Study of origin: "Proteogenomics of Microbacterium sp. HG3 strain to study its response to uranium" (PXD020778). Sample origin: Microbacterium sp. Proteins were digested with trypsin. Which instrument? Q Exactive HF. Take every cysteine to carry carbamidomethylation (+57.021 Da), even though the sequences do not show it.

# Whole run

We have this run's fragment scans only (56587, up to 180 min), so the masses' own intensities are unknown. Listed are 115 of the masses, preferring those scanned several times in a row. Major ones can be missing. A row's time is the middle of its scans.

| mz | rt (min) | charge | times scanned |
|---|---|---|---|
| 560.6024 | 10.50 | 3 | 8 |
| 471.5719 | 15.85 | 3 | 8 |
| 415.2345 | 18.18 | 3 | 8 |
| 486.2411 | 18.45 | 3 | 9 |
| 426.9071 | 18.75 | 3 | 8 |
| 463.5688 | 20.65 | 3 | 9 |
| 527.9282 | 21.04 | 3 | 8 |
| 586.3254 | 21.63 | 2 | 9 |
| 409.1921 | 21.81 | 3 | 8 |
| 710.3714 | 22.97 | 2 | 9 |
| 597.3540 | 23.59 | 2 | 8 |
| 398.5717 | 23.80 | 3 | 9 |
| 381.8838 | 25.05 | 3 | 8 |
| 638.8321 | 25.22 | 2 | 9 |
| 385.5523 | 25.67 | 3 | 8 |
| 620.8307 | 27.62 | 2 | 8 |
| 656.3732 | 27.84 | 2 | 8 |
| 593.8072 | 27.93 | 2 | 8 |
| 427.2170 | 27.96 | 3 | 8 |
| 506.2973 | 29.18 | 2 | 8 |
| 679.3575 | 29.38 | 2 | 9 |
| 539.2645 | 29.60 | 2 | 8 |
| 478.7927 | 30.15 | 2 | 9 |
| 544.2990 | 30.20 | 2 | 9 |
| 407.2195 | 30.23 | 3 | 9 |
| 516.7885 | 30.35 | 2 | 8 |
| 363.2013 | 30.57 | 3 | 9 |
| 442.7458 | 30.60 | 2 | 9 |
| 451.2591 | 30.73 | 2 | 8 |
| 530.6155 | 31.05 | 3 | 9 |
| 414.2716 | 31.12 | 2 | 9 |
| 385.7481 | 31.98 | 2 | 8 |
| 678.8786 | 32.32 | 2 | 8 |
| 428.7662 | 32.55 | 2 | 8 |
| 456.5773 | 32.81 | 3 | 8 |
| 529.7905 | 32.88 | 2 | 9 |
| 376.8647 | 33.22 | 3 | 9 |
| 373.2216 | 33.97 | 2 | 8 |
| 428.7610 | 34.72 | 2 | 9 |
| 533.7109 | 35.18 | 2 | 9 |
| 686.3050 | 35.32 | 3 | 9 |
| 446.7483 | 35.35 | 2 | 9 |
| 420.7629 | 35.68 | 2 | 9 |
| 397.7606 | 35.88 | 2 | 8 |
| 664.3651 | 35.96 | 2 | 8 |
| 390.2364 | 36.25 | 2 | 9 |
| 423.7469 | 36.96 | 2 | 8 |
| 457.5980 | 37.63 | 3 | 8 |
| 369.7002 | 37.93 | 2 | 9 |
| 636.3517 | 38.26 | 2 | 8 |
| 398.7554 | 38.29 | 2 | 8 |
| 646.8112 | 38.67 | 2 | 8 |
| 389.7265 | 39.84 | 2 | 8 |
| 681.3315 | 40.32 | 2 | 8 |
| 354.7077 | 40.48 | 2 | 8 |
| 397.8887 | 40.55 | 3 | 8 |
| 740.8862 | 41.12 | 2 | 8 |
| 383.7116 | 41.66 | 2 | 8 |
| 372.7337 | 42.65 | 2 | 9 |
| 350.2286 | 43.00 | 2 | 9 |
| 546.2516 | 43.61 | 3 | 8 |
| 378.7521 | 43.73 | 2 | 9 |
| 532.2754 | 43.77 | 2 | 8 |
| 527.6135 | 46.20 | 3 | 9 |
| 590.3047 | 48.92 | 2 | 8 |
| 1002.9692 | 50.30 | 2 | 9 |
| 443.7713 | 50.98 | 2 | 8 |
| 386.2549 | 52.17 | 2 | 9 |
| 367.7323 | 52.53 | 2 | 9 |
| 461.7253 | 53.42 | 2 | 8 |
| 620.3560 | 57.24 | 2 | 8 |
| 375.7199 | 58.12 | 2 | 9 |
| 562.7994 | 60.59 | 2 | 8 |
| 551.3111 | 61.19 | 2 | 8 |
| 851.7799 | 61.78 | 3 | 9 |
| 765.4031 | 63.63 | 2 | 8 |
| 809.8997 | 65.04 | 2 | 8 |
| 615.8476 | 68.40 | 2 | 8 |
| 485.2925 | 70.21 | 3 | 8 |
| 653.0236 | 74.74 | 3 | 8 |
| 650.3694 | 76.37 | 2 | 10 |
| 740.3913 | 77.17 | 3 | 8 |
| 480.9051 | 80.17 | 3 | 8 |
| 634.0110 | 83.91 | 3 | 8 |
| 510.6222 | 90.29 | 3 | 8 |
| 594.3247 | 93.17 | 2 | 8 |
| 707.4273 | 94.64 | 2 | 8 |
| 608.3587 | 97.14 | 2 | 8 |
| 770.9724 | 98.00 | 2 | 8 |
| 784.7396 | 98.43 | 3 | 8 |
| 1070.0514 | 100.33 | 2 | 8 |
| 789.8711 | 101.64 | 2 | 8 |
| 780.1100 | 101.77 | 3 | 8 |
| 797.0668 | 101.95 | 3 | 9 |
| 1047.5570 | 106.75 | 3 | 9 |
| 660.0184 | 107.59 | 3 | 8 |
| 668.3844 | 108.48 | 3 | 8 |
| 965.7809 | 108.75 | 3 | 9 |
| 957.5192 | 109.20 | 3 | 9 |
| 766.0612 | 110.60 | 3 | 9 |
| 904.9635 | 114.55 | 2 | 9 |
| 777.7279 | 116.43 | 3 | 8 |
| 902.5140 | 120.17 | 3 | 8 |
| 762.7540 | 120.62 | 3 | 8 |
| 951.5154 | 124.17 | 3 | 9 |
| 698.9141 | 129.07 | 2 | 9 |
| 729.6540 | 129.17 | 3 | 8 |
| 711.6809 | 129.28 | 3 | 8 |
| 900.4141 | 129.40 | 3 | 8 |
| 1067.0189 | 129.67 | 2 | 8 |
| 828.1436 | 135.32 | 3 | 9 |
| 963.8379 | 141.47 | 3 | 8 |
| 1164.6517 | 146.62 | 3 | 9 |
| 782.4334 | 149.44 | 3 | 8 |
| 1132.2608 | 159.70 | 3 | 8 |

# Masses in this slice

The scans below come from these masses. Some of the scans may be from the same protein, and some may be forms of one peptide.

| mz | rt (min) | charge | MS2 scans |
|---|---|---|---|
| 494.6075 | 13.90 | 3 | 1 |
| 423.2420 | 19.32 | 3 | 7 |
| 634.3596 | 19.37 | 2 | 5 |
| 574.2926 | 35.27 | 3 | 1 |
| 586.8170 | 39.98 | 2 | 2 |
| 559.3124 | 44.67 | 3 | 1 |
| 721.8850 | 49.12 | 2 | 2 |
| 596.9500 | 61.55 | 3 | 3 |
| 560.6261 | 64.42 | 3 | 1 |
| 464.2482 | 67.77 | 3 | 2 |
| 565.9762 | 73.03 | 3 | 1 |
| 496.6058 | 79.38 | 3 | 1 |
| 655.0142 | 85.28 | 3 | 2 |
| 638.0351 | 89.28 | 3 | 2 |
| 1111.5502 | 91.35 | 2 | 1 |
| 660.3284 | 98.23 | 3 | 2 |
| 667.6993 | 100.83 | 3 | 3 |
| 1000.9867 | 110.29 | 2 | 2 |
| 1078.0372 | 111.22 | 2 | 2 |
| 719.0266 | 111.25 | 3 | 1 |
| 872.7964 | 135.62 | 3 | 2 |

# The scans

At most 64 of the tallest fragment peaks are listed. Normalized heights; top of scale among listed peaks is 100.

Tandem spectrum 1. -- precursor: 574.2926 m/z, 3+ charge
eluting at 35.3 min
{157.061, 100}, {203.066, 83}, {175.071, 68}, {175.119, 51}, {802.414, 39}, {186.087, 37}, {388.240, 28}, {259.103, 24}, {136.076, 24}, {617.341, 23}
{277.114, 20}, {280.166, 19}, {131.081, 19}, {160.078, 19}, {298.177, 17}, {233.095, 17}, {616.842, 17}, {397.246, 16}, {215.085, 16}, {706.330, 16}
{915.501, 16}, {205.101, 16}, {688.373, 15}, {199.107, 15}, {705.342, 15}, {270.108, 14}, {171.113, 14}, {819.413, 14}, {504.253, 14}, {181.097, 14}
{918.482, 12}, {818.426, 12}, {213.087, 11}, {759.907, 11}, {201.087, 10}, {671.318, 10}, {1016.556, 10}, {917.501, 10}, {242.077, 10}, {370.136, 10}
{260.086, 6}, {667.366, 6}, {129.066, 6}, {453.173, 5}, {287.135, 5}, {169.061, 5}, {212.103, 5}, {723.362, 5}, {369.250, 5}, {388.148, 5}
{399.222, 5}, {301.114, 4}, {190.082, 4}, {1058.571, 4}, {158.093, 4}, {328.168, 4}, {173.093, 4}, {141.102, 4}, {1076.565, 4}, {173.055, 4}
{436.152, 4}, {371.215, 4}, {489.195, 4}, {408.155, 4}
Best match: SDGQTPTVVIGYDGRR
Probability: 90%
Other possibilities: none found
Ions assigned: 136.076 immonium Y | 158.093 y1-NH3 | 171.113 int. IG | 173.055 int. DG | 175.071 a2 | 175.119 y1 | 181.097 int. TP-H2O | 186.087 int. GQ | 199.107 int. TP | 203.066 b2 | 242.077 b3-H2O | 260.086 b3 | 280.166 int. PTV-H2O | 287.135 int. GQT | 298.177 int. PTV | 301.114 int. DGQ | 369.250 int. VVIG | 370.136 b4-H2O | 371.215 y3-NH3 | 388.148 b4 | 388.240 y3 | 397.246 int. PTVV | 399.222 int. TPTV | 489.195 b5 | 616.842 y11++ | 617.341 y11++ M+1 | 667.366 y12++ | 705.342 y6-H2O | 706.330 y6-NH3 | 723.362 y6 | 759.907 y14++ | 818.426 y7-H2O | 819.413 y7-NH3 | 917.501 y8-H2O | 918.482 y8-NH3 | 1016.556 y9-H2O

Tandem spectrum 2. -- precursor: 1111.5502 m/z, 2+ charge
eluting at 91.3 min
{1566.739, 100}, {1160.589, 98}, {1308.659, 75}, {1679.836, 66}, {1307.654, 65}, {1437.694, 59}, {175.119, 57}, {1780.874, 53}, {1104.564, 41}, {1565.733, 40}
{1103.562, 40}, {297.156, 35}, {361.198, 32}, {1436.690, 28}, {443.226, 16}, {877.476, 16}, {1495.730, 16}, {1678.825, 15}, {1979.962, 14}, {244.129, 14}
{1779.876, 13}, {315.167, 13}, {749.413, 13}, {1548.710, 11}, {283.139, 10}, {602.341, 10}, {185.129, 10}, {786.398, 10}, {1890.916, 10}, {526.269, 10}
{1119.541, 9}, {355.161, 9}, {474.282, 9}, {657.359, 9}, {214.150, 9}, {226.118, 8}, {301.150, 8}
Best match: DKAQTLEEFGPEQFQLWR
Probability: 99%
Other possibilities: none found
Ions assigned: 175.119 y1 | 226.118 b2-H2O | 244.129 b2 | 283.139 int. AQT-H2O | 297.156 b3-H2O | 301.150 int. AQT | 315.167 b3 | 355.161 int. PEQ | 361.198 y2 | 443.226 b4 | 474.282 y3 | 526.269 b5-H2O | 602.341 y4 | 657.359 b6 | 749.413 y5 | 786.398 b7 | 877.476 y6 | 1103.562 y8 | 1104.564 y8 M+1 | 1119.541 b10 | 1160.589 y9 | 1307.654 y10 | 1308.659 y10 M+1 | 1436.690 y11 | 1548.710 y12-NH3 | 1565.733 y12 | 1678.825 y13 | 1779.876 y14 | 1890.916 y15-NH3

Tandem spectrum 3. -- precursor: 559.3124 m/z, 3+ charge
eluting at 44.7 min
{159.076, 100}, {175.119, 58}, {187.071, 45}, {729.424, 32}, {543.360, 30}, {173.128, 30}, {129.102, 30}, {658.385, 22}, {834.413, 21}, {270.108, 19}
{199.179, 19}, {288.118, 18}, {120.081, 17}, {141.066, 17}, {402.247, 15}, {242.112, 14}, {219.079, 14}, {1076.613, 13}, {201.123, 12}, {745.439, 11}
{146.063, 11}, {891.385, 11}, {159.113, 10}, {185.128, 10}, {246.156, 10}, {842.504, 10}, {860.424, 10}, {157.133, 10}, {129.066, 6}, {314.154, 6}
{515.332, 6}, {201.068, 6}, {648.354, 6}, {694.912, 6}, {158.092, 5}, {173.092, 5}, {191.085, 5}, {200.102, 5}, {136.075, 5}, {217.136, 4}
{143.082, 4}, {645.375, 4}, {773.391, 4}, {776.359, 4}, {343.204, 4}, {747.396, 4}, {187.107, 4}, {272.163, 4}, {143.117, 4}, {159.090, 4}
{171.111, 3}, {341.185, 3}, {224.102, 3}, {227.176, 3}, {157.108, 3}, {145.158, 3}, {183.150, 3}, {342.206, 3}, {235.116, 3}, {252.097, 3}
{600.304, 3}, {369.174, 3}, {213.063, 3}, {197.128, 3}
Best match: DATVGRPHIADALIAR
Probability: 99%
Other possibilities: none found
Ions assigned: 157.108 y1-H2O | 157.133 int. IA-CO | 158.092 y1-NH3 | 159.076 a2 | 173.092 int. AT | 173.128 int. TV-CO | 175.119 y1 | 185.128 int. IA | 187.071 b2 | 199.179 int. LI-CO | 201.123 int. TV | 227.176 int. LI | 235.116 int. PH | 246.156 y2 | 270.108 b3-H2O | 288.118 b3 | 369.174 b4-H2O | 543.360 y5 | 600.304 b6 | 645.375 y12++ | 658.385 y6 | 694.912 y13++ | 729.424 y7 | 745.439 y14++ | 834.413 b8 | 842.504 y8 | 1076.613 y10

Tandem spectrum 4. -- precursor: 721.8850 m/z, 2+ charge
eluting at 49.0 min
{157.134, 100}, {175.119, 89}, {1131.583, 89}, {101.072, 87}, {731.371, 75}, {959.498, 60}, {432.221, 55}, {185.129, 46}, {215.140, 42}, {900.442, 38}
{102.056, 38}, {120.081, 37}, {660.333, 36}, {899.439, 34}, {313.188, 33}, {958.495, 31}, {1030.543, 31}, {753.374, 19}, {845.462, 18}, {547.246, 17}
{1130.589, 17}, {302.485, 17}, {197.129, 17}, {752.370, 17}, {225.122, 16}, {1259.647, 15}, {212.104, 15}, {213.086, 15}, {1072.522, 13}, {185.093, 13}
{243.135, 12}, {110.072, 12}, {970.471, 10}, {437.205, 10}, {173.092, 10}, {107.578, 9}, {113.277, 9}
Best match: AIQTANIALDAADR
Probability: 99%
Other possibilities: none found
Ions assigned: 101.072 immonium Q | 157.134 a2 | 173.092 int. TA | 175.119 y1 | 185.129 b2 | 313.188 b3 | 432.221 y4 | 547.246 y5 | 660.333 y6 | 731.371 y7 | 958.495 y9 | 1130.589 y11

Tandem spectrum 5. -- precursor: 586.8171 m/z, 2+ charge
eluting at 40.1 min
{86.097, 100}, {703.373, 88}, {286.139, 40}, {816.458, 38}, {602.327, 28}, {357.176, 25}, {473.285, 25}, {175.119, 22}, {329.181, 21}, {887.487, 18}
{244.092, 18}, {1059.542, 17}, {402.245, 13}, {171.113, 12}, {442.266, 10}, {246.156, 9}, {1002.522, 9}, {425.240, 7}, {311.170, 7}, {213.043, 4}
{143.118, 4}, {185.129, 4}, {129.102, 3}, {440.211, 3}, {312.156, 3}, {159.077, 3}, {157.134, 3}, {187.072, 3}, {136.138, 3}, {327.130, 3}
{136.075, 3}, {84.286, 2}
Best match: LGDALTEAGVAR
Probability: 99%
Other possibilities: none found
Ions assigned: 86.097 immonium L/I | 143.118 a2 | 157.134 int. AL-CO | 159.077 int. DA-CO | 171.113 b2 | 175.119 y1 | 185.129 int. AL | 187.072 int. DA | 244.092 int. GDA | 246.156 y2 | 286.139 b3 | 329.181 a4 | 357.176 b4 | 402.245 y4 | 473.285 y5 | 602.327 y6 | 703.373 y7 | 816.458 y8 | 887.487 y9 | 1002.522 y10 | 1059.542 y11

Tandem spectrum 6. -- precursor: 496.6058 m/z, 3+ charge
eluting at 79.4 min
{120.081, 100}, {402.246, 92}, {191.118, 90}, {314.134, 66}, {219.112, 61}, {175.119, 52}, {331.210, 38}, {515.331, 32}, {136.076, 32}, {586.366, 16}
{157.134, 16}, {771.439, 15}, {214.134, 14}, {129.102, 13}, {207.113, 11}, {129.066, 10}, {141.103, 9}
Best match: no confident match

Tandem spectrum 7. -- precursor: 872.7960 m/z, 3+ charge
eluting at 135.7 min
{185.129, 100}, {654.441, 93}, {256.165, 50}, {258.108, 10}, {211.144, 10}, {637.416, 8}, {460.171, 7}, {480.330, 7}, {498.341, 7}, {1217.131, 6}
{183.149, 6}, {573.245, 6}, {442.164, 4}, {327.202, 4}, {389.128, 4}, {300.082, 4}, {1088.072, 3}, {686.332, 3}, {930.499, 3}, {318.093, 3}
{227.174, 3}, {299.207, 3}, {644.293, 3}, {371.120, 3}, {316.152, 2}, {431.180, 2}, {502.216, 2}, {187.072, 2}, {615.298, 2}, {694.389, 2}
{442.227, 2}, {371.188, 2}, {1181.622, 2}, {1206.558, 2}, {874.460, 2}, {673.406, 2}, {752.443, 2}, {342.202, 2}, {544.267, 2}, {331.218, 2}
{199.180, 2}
Best match: ALAADSDILLMDEAFSALDPLIRR
Probability: 90%
Other possibilities: none found
Ions assigned: 183.149 int. PL-CO | 185.129 b2 | 187.072 int. AD | 199.180 int. IL-CO | 211.144 int. PL | 227.174 int. IL | 256.165 b3 | 258.108 int. AAD | 299.207 a4 | 300.082 int. DSD-H2O | 316.152 int. SDI | 318.093 int. DSD | 327.202 b4 | 331.218 y2 | 342.202 int. DIL | 389.128 int. ADSD | 442.227 b5 | 480.330 int. PLIR | 637.416 y5-NH3 | 644.293 b7 | 654.441 y5 | 694.389 y12++ | 752.443 y6-NH3 | 930.499 y16++ | 1088.072 y19++

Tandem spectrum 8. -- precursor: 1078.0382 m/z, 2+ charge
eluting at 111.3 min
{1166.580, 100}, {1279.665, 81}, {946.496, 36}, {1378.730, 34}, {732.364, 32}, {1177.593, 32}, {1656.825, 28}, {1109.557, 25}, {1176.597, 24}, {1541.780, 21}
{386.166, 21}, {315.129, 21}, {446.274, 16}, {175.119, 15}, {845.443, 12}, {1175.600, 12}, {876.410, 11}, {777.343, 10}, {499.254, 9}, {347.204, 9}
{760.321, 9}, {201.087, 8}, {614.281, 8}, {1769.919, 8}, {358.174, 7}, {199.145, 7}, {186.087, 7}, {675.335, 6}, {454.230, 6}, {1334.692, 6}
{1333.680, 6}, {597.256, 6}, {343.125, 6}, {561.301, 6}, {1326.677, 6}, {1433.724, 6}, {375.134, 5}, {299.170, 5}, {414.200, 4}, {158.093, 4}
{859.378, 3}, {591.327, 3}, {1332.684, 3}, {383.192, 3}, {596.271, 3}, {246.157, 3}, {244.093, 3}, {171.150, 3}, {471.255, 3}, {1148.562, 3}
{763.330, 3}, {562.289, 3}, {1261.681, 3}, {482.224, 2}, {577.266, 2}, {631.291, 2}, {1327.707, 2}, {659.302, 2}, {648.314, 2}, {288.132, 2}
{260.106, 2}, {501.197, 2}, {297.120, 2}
Best match: AENALDYVLGYTIGNDVTAR
Probability: 99%
Other possibilities: none found
Ions assigned: 158.093 y1-NH3 | 175.119 y1 | 186.087 int. NA | 201.087 b2 | 244.093 int. EN | 246.157 y2 | 297.120 b3-H2O | 299.170 int. NAL | 315.129 b3 | 347.204 y3 | 358.174 a4 | 386.166 b4 | 414.200 int. NALD | 446.274 y4 | 471.255 a5 | 482.224 b5-NH3 | 499.254 b5 | 561.301 y5 | 596.271 b6-H2O | 597.256 b6-NH3 | 614.281 b6 | 675.335 y6 | 732.364 y7 | 760.321 b7-NH3 | 777.343 b7 | 845.443 y8 | 859.378 b8-NH3 | 876.410 b8 | 946.496 y9 | 1109.557 y10 | 1148.562 y11-H2O | 1166.580 y11 | 1279.665 y12 | 1378.730 y13 | 1541.780 y14 | 1656.825 y15 | 1769.919 y16

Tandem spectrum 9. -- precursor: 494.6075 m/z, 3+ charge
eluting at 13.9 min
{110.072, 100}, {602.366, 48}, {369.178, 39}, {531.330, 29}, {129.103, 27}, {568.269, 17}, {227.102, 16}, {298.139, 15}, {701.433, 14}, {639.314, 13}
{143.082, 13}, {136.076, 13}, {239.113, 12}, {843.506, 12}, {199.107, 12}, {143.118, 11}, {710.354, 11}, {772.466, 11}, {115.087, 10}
Best match: PEAAAAGAAAVAAQGKK
Probability: 99%
Other possibilities: none found
Ions assigned: 115.087 int. AA-CO | 129.103 y1-H2O | 143.082 int. AA | 199.107 a2 | 227.102 b2 | 298.139 b3 | 369.178 b4 | 531.330 y5 | 568.269 b7 | 602.366 y6 | 639.314 b8 | 701.433 y7 | 710.354 b9 | 772.466 y8 | 843.506 y9

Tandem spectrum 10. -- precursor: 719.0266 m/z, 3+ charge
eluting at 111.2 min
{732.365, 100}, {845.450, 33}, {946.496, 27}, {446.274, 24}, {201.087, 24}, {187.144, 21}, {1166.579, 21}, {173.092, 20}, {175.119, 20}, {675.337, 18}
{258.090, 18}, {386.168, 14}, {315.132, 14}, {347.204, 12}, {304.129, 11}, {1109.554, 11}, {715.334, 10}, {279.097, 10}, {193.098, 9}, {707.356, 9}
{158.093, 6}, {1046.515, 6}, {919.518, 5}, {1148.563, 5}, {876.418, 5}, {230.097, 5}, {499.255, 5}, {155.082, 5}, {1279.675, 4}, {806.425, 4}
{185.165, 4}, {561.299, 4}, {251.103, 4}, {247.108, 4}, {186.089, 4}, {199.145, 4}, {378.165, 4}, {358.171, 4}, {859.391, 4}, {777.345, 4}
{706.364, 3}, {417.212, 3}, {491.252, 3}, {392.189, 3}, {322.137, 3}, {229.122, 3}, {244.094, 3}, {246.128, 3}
Same neutral mass as scan 8, in a different charge state and at about the same time. The peaks in common include that scan's y5, y6, y7, y8, y9, y10, y11 and y12.
Best match: AENALDYVLGYTIGNDVTAR
Probability: 99%
Other possibilities: none found
Ions assigned: 158.093 y1-NH3 | 173.092 a2 | 175.119 y1 | 186.089 int. NA | 201.087 b2 | 244.094 int. EN | 251.103 int. DY-CO | 279.097 int. DY | 315.132 b3 | 347.204 y3 | 358.171 y7-NH3++ | 378.165 int. DYV | 386.168 b4 | 446.274 y4 | 491.252 int. LDYV | 499.255 b5 | 561.299 y5 | 675.337 y6 | 715.334 y7-NH3 | 732.365 y7 | 777.345 b7 | 845.450 y8 | 859.391 b8-NH3 | 876.418 b8 | 946.496 y9 | 1046.515 b10 | 1109.554 y10 | 1148.563 y11-H2O | 1166.579 y11 | 1279.675 y12

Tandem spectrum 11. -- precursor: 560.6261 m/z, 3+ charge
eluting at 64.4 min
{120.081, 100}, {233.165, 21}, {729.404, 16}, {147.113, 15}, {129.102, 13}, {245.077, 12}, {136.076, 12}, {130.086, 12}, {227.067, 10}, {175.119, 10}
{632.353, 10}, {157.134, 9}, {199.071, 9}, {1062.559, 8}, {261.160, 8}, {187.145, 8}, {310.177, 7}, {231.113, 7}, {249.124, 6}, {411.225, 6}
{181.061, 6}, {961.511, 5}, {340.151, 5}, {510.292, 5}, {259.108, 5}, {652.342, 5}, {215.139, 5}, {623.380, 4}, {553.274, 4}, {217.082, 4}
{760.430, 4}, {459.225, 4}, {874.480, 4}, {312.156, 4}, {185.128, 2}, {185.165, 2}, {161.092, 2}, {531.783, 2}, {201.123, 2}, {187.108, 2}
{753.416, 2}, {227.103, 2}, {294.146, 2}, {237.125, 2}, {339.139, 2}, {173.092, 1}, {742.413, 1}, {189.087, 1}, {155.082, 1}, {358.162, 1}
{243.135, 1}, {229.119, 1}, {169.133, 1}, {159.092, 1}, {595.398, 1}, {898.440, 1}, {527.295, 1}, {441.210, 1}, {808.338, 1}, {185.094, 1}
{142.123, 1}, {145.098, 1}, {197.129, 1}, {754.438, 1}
Best match: EDLFLTSNHLVTYK
Probability: 99%
Other possibilities: none found
Ions assigned: 120.081 immonium F | 129.102 y1-H2O | 130.086 y1-NH3 | 136.076 immonium Y | 147.113 y1 | 161.092 int. TS-CO | 187.145 int. LT-CO | 189.087 int. TS | 197.129 int. LT-H2O | 201.123 int. VT | 215.139 int. LT | 217.082 a2 | 227.067 b2-H2O | 229.119 int. DL | 233.165 int. LF-CO | 245.077 b2 | 261.160 int. LF | 310.177 y2 | 339.139 int. SNH | 340.151 b3-H2O | 358.162 b3 | 411.225 y3 | 510.292 y4 | 531.783 y9++ | 623.380 y5 | 760.430 y6 | 874.480 y7 | 961.511 y8 | 1062.559 y9

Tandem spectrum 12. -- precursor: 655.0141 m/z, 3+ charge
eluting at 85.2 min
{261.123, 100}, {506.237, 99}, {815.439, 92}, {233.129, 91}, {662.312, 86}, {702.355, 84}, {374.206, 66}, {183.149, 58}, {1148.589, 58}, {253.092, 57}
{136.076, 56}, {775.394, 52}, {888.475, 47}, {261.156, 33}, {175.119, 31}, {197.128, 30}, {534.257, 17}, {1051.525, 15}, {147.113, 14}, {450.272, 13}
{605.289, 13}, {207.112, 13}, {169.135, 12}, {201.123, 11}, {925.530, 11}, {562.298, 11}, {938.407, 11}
Best match: HDPGVPVIPYLLGAGTDNK
Probability: 99%
Other possibilities: none found
Ions assigned: 136.076 immonium Y | 147.113 y1 | 169.135 int. VP-CO | 197.128 int. VP | 233.129 int. PY-CO | 253.092 b2 | 261.123 int. PY | 261.156 y2 | 374.206 int. IPY | 450.272 int. PGVPV | 506.237 b5 | 534.257 y5 | 605.289 y6 | 662.312 y7 | 702.355 b7 | 775.394 y8 | 815.439 b8 | 888.475 y9 | 1051.525 y10 | 1148.589 y11

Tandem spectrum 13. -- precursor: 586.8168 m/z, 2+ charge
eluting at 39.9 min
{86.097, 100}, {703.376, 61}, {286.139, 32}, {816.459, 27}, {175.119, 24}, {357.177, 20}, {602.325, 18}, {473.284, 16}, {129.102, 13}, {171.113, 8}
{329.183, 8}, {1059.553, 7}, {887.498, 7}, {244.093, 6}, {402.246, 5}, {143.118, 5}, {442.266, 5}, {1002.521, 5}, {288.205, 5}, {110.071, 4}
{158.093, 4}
Same precursor as scan 5 and at about the same time. The peaks in common include that scan's y4, y5, y6, y7, y8, y9, y10 and y11.
Best match: LGDALTEAGVAR
Probability: 99%
Other possibilities: none found
Ions assigned: 86.097 immonium L/I | 143.118 a2 | 158.093 y1-NH3 | 171.113 b2 | 175.119 y1 | 244.093 int. GDA | 286.139 b3 | 329.183 a4 | 357.177 b4 | 402.246 y4 | 473.284 y5 | 602.325 y6 | 703.376 y7 | 816.459 y8 | 887.498 y9 | 1002.521 y10 | 1059.553 y11

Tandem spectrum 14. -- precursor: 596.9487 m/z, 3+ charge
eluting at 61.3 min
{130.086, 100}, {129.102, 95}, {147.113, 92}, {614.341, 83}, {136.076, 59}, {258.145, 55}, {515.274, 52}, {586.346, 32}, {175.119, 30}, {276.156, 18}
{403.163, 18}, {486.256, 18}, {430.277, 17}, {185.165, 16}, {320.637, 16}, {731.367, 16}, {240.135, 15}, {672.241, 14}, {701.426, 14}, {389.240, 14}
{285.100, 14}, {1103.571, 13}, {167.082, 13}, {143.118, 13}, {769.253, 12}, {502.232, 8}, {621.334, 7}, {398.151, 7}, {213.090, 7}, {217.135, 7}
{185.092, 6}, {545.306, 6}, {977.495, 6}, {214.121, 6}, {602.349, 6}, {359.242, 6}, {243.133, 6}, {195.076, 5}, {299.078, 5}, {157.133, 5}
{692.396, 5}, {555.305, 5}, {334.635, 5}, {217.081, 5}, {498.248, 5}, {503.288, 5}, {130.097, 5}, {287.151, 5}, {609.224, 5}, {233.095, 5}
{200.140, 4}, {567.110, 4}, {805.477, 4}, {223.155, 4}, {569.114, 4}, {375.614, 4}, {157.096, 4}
Best match: no confident match

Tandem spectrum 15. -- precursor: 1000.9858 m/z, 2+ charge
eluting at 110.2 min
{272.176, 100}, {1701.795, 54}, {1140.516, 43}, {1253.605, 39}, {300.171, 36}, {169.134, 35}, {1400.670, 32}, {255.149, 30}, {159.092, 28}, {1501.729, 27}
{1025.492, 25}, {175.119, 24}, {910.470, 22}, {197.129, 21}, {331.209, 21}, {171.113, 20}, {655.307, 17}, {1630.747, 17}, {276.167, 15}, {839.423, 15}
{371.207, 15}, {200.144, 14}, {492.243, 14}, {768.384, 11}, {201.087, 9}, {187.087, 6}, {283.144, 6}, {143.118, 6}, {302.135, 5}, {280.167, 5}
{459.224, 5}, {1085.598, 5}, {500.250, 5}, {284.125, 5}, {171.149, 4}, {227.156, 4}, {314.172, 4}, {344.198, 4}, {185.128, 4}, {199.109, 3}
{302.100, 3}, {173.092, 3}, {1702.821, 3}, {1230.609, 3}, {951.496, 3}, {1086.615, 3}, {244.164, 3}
Best match: WIAETFLDDAALYSETR
Probability: 99%
Other possibilities: none found
Ions assigned: 159.092 immonium W | 173.092 int. AE-CO | 175.119 y1 | 185.128 int. IA | 201.087 int. AE | 272.176 a2 | 276.167 y2 | 284.125 int. AET-H2O | 300.171 b2 | 302.100 int. DDA | 302.135 int. AET | 314.172 int. IAE | 371.207 b3 | 492.243 y4 | 500.250 b4 | 655.307 y5 | 768.384 y6 | 839.423 y7 | 910.470 y8 | 1025.492 y9 | 1140.516 y10 | 1253.605 y11 | 1400.670 y12 | 1501.729 y13 | 1630.747 y14 | 1701.795 y15

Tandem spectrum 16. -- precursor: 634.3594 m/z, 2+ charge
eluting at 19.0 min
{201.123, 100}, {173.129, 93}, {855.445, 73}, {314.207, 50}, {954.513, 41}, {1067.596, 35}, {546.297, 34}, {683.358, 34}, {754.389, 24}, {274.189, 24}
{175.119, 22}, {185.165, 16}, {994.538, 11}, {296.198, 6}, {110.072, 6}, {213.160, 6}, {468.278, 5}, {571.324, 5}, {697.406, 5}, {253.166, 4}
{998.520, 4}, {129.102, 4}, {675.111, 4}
Best match: TVLVTAHGNSLR
Probability: 99%
Other possibilities: none found
Ions assigned: 110.072 immonium H | 173.129 a2 | 175.119 y1 | 185.165 int. VL-CO | 201.123 b2 | 213.160 int. VL | 296.198 b3-H2O | 314.207 b3 | 546.297 y5 | 683.358 y6 | 754.389 y7 | 855.445 y8 | 954.513 y9 | 1067.596 y10

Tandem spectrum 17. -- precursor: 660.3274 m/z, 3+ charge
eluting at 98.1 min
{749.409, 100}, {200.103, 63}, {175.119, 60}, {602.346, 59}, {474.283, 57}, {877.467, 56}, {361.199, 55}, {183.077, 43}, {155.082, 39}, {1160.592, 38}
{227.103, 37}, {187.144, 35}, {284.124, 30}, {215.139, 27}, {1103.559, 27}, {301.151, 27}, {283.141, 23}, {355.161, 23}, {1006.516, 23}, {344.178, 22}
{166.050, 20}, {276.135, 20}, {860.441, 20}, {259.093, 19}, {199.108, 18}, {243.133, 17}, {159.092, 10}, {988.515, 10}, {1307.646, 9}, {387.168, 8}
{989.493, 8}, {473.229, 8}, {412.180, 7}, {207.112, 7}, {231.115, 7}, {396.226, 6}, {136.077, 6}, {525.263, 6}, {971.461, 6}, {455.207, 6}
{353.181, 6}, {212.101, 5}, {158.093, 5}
Relative to scan 2, this peptide measures about 243.13 Da lighter. Recurring here: scan 2's y2, y3, y4, y5, y6, y8, y9 and y10. Moved by the same mass: scan 2's b4 to 200.103 (b2 here).
Best match: AQTLEEFGPEQFQLWR
Probability: 99%
Other possibilities: none found
Ions assigned: 155.082 int. GP | 158.093 y1-NH3 | 159.092 immonium W | 175.119 y1 | 183.077 b2-NH3 | 187.144 int. TL-CO | 199.108 int. PE-CO | 200.103 b2 | 215.139 int. TL | 227.103 int. PE | 243.133 int. LE | 259.093 int. EE | 276.135 int. QF | 283.141 b3-H2O | 284.124 b3-NH3 | 301.151 b3 | 355.161 int. PEQ | 361.199 y2 | 396.226 b4-H2O | 412.180 int. GPEQ | 474.283 y3 | 525.263 b5-H2O | 602.346 y4 | 749.409 y5 | 860.441 y6-NH3 | 877.467 y6 | 989.493 y7-NH3 | 1006.516 y7 | 1103.559 y8 | 1160.592 y9 | 1307.646 y10

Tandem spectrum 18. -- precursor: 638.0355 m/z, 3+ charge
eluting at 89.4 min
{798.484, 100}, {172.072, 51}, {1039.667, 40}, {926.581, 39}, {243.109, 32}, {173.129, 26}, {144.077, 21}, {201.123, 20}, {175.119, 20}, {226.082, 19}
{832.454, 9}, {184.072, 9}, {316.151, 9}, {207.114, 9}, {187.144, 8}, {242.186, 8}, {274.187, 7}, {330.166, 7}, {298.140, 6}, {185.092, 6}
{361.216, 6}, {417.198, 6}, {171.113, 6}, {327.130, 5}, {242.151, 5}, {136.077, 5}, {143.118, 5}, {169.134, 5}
Best match: NGATTLDSILKPVLQSVR
Probability: 45%
Other possibilities: NGATTLDSIIKPVLQSVR (45%)
Ions assigned, assuming the first: 144.077 a2 | 172.072 b2 | 173.129 int. SI-CO | 175.119 y1 | 201.123 int. SI | 226.082 b3-NH3 | 242.151 int. LQ | 242.186 int. LK | 243.109 b3 | 274.187 y2 | 298.140 int. LDS-H2O | 316.151 int. LDS | 327.130 b4-NH3 | 330.166 int. TLD | 361.216 y3 | 417.198 int. TLDS | 798.484 y7 | 926.581 y8 | 1039.667 y9

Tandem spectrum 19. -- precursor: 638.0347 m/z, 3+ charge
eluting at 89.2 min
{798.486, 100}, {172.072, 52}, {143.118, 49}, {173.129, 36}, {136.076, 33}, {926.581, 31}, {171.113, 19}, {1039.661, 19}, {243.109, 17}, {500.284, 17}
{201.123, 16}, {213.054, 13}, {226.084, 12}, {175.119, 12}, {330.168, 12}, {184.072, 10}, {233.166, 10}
Best match: NGATTLDSILKPVLQSVR
Probability: 45%
Other possibilities: NGATTLDSIIKPVLQSVR (45%)
Ions assigned, assuming the first: 172.072 b2 | 173.129 int. SI-CO | 175.119 y1 | 201.123 int. SI | 226.084 b3-NH3 | 243.109 b3 | 330.168 int. TLD | 798.486 y7 | 926.581 y8 | 1039.661 y9

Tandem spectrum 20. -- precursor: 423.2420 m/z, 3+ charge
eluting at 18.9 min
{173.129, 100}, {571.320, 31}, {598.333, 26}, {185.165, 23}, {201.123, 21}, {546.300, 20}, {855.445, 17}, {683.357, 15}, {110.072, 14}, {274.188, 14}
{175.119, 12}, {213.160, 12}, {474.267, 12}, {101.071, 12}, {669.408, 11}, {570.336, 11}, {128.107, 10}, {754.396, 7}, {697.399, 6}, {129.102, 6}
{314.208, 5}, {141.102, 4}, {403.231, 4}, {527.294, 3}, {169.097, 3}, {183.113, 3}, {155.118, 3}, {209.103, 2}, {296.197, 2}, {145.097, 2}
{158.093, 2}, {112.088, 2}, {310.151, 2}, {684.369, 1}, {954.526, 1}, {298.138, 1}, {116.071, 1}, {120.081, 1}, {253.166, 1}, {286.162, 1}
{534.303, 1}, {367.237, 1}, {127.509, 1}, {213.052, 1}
The same neutral mass as scan 16, in a different charge state and at about the same time. Shared peaks include scan 16's b2, b3, y1, y5, y6, y7 and y8.
Best match: TVLVTAHGNSLR
Probability: 99%
Other possibilities: none found
Ions assigned: 110.072 immonium H | 112.088 immonium R-NH3 | 158.093 y1-NH3 | 173.129 a2 | 175.119 y1 | 183.113 b2-H2O | 185.165 int. VL-CO | 201.123 b2 | 209.103 int. AH | 213.160 int. VL | 296.197 b3-H2O | 310.151 int. TAH | 314.208 b3 | 534.303 y10++ | 546.300 y5 | 683.357 y6 | 754.396 y7 | 855.445 y8
Likely also present: LRAEGAVPAEVR (3+), giving 274.188 y2 | 403.231 y3 | 474.267 y4 | 527.294 b5 | 571.320 y5 | 598.333 b6 | 697.399 b7

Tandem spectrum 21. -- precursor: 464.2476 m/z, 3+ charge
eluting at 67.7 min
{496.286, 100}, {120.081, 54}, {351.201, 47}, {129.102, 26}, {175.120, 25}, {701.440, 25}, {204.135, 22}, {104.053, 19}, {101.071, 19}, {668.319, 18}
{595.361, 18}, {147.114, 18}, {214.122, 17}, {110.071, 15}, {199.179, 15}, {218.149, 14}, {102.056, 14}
Best match: RPLEVQMWFGK
Probability: 99%
Other possibilities: none found
Ions assigned: 101.071 immonium Q | 102.056 immonium E | 104.053 immonium M | 120.081 immonium F | 129.102 y1-H2O | 147.114 y1 | 175.120 b3-H2O++ | 204.135 y2 | 351.201 y3 | 496.286 b4 | 595.361 b5 | 668.319 y5

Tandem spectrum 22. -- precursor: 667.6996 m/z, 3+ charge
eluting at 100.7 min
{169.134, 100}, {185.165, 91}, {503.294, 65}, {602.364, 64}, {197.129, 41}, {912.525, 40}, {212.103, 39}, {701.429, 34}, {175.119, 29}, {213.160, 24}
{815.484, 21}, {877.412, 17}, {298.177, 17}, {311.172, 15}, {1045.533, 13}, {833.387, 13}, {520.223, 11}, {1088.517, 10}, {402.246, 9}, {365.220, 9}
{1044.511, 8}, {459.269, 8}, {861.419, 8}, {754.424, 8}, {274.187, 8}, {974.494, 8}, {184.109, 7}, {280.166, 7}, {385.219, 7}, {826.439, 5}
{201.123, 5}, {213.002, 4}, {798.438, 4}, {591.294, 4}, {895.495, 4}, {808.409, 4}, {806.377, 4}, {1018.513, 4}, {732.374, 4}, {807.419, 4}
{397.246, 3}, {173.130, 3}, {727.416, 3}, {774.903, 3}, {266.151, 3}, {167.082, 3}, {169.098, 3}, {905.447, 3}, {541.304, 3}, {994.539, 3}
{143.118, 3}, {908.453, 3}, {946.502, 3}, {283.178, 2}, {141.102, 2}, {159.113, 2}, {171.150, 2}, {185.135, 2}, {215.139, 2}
Best match: not identified

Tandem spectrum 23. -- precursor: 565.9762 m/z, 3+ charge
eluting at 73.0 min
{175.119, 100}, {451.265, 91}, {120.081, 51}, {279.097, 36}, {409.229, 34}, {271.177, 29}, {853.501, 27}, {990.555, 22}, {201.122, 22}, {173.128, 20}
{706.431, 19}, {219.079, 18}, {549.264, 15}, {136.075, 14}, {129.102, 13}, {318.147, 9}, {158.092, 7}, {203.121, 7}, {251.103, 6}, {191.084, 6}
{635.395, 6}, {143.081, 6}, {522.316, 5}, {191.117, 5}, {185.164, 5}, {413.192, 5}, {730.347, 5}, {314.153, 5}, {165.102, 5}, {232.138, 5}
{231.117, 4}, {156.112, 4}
Best match: ISMVFQHFALLPHR
Probability: 99%
Other possibilities: none found
Ions assigned: 120.081 immonium F | 158.092 y1-NH3 | 173.128 a2 | 175.119 y1 | 191.084 int. SM-CO | 201.122 b2 | 203.121 int. MV-CO | 219.079 int. SM | 231.117 int. MV | 314.153 b3-H2O | 318.147 int. SMV | 409.229 y3 | 413.192 int. FQH | 522.316 y4 | 635.395 y5 | 706.431 y6 | 853.501 y7 | 990.555 y8

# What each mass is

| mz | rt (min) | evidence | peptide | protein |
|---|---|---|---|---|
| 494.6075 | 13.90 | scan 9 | PEAAAAGAAAVAAQGKK | Phosphoglyceromutase (A0ACD4B3T7) |
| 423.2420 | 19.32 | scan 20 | TVLVTAHGNSLR | Phosphoglyceromutase (A0ACD4B3T7) |
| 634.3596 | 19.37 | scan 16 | TVLVTAHGNSLR | Phosphoglyceromutase (A0ACD4B3T7) |
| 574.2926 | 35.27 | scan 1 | SDGQTPTVVIGYDGRR | - |
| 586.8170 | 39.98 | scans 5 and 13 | LGDALTEAGVAR | - |
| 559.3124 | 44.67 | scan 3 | DATVGRPHIADALIAR | - |
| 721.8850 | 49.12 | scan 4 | AIQTANIALDAADR | Phosphoglyceromutase (A0ACD4B3T7) |
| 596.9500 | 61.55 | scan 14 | unlabelled | - |
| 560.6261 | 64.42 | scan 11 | EDLFLTSNHLVTYK | - |
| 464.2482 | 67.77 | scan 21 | RPLEVQMWFGK | Thioesterase family protein (A0AAJ5VEF5) |
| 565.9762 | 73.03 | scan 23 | ISMVFQHFALLPHR | Betaine/proline/choline family ABC transporter ATP-binding protein (A0ACD4B6F9) |
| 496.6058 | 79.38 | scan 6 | unlabelled | - |
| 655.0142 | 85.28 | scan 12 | HDPGVPVIPYLLGAGTDNK | M20/M25/M40 family metallo-hydrolase (A0ACD4BAY0) |
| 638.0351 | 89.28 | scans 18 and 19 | NGATTLDSILKPVLQSVR (I or L uncertain) | Betaine/proline/choline family ABC transporter ATP-binding protein (A0ACD4B6F9) |
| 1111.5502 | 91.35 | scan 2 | DKAQTLEEFGPEQFQLWR | Phosphoglyceromutase (A0ACD4B3T7) |
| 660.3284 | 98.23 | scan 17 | AQTLEEFGPEQFQLWR | Phosphoglyceromutase (A0ACD4B3T7) |
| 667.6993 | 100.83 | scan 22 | unlabelled | - |
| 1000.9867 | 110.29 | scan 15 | WIAETFLDDAALYSETR | - |
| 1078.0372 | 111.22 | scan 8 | AENALDYVLGYTIGNDVTAR | Fumarylacetoacetate hydrolase family protein (A0ACD4B1T4) |
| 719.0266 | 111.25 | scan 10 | AENALDYVLGYTIGNDVTAR | Fumarylacetoacetate hydrolase family protein (A0ACD4B1T4) |
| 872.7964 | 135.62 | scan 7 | ALAADSDILLMDEAFSALDPLIRR | Betaine/proline/choline family ABC transporter ATP-binding protein (A0ACD4B6F9) |

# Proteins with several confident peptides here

- Scans 2, 4, 9, 16, 17 and 20: 5 peptides of Phosphoglyceromutase (NMQ05_13720, A0ACD4B3T7, Microbacterium maritypicum). These scans cover residues 64-77, 100-117, 178-189 and 233-249 of its 249 residues.
- Scans 7, 18, 19 and 23: 3 peptides of Betaine/proline/choline family ABC transporter ATP-binding protein (NMQ05_00690, A0ACD4B6F9, Microbacterium maritypicum). These scans cover residues 107-120, 177-200 and 331-348 of its 433 residues.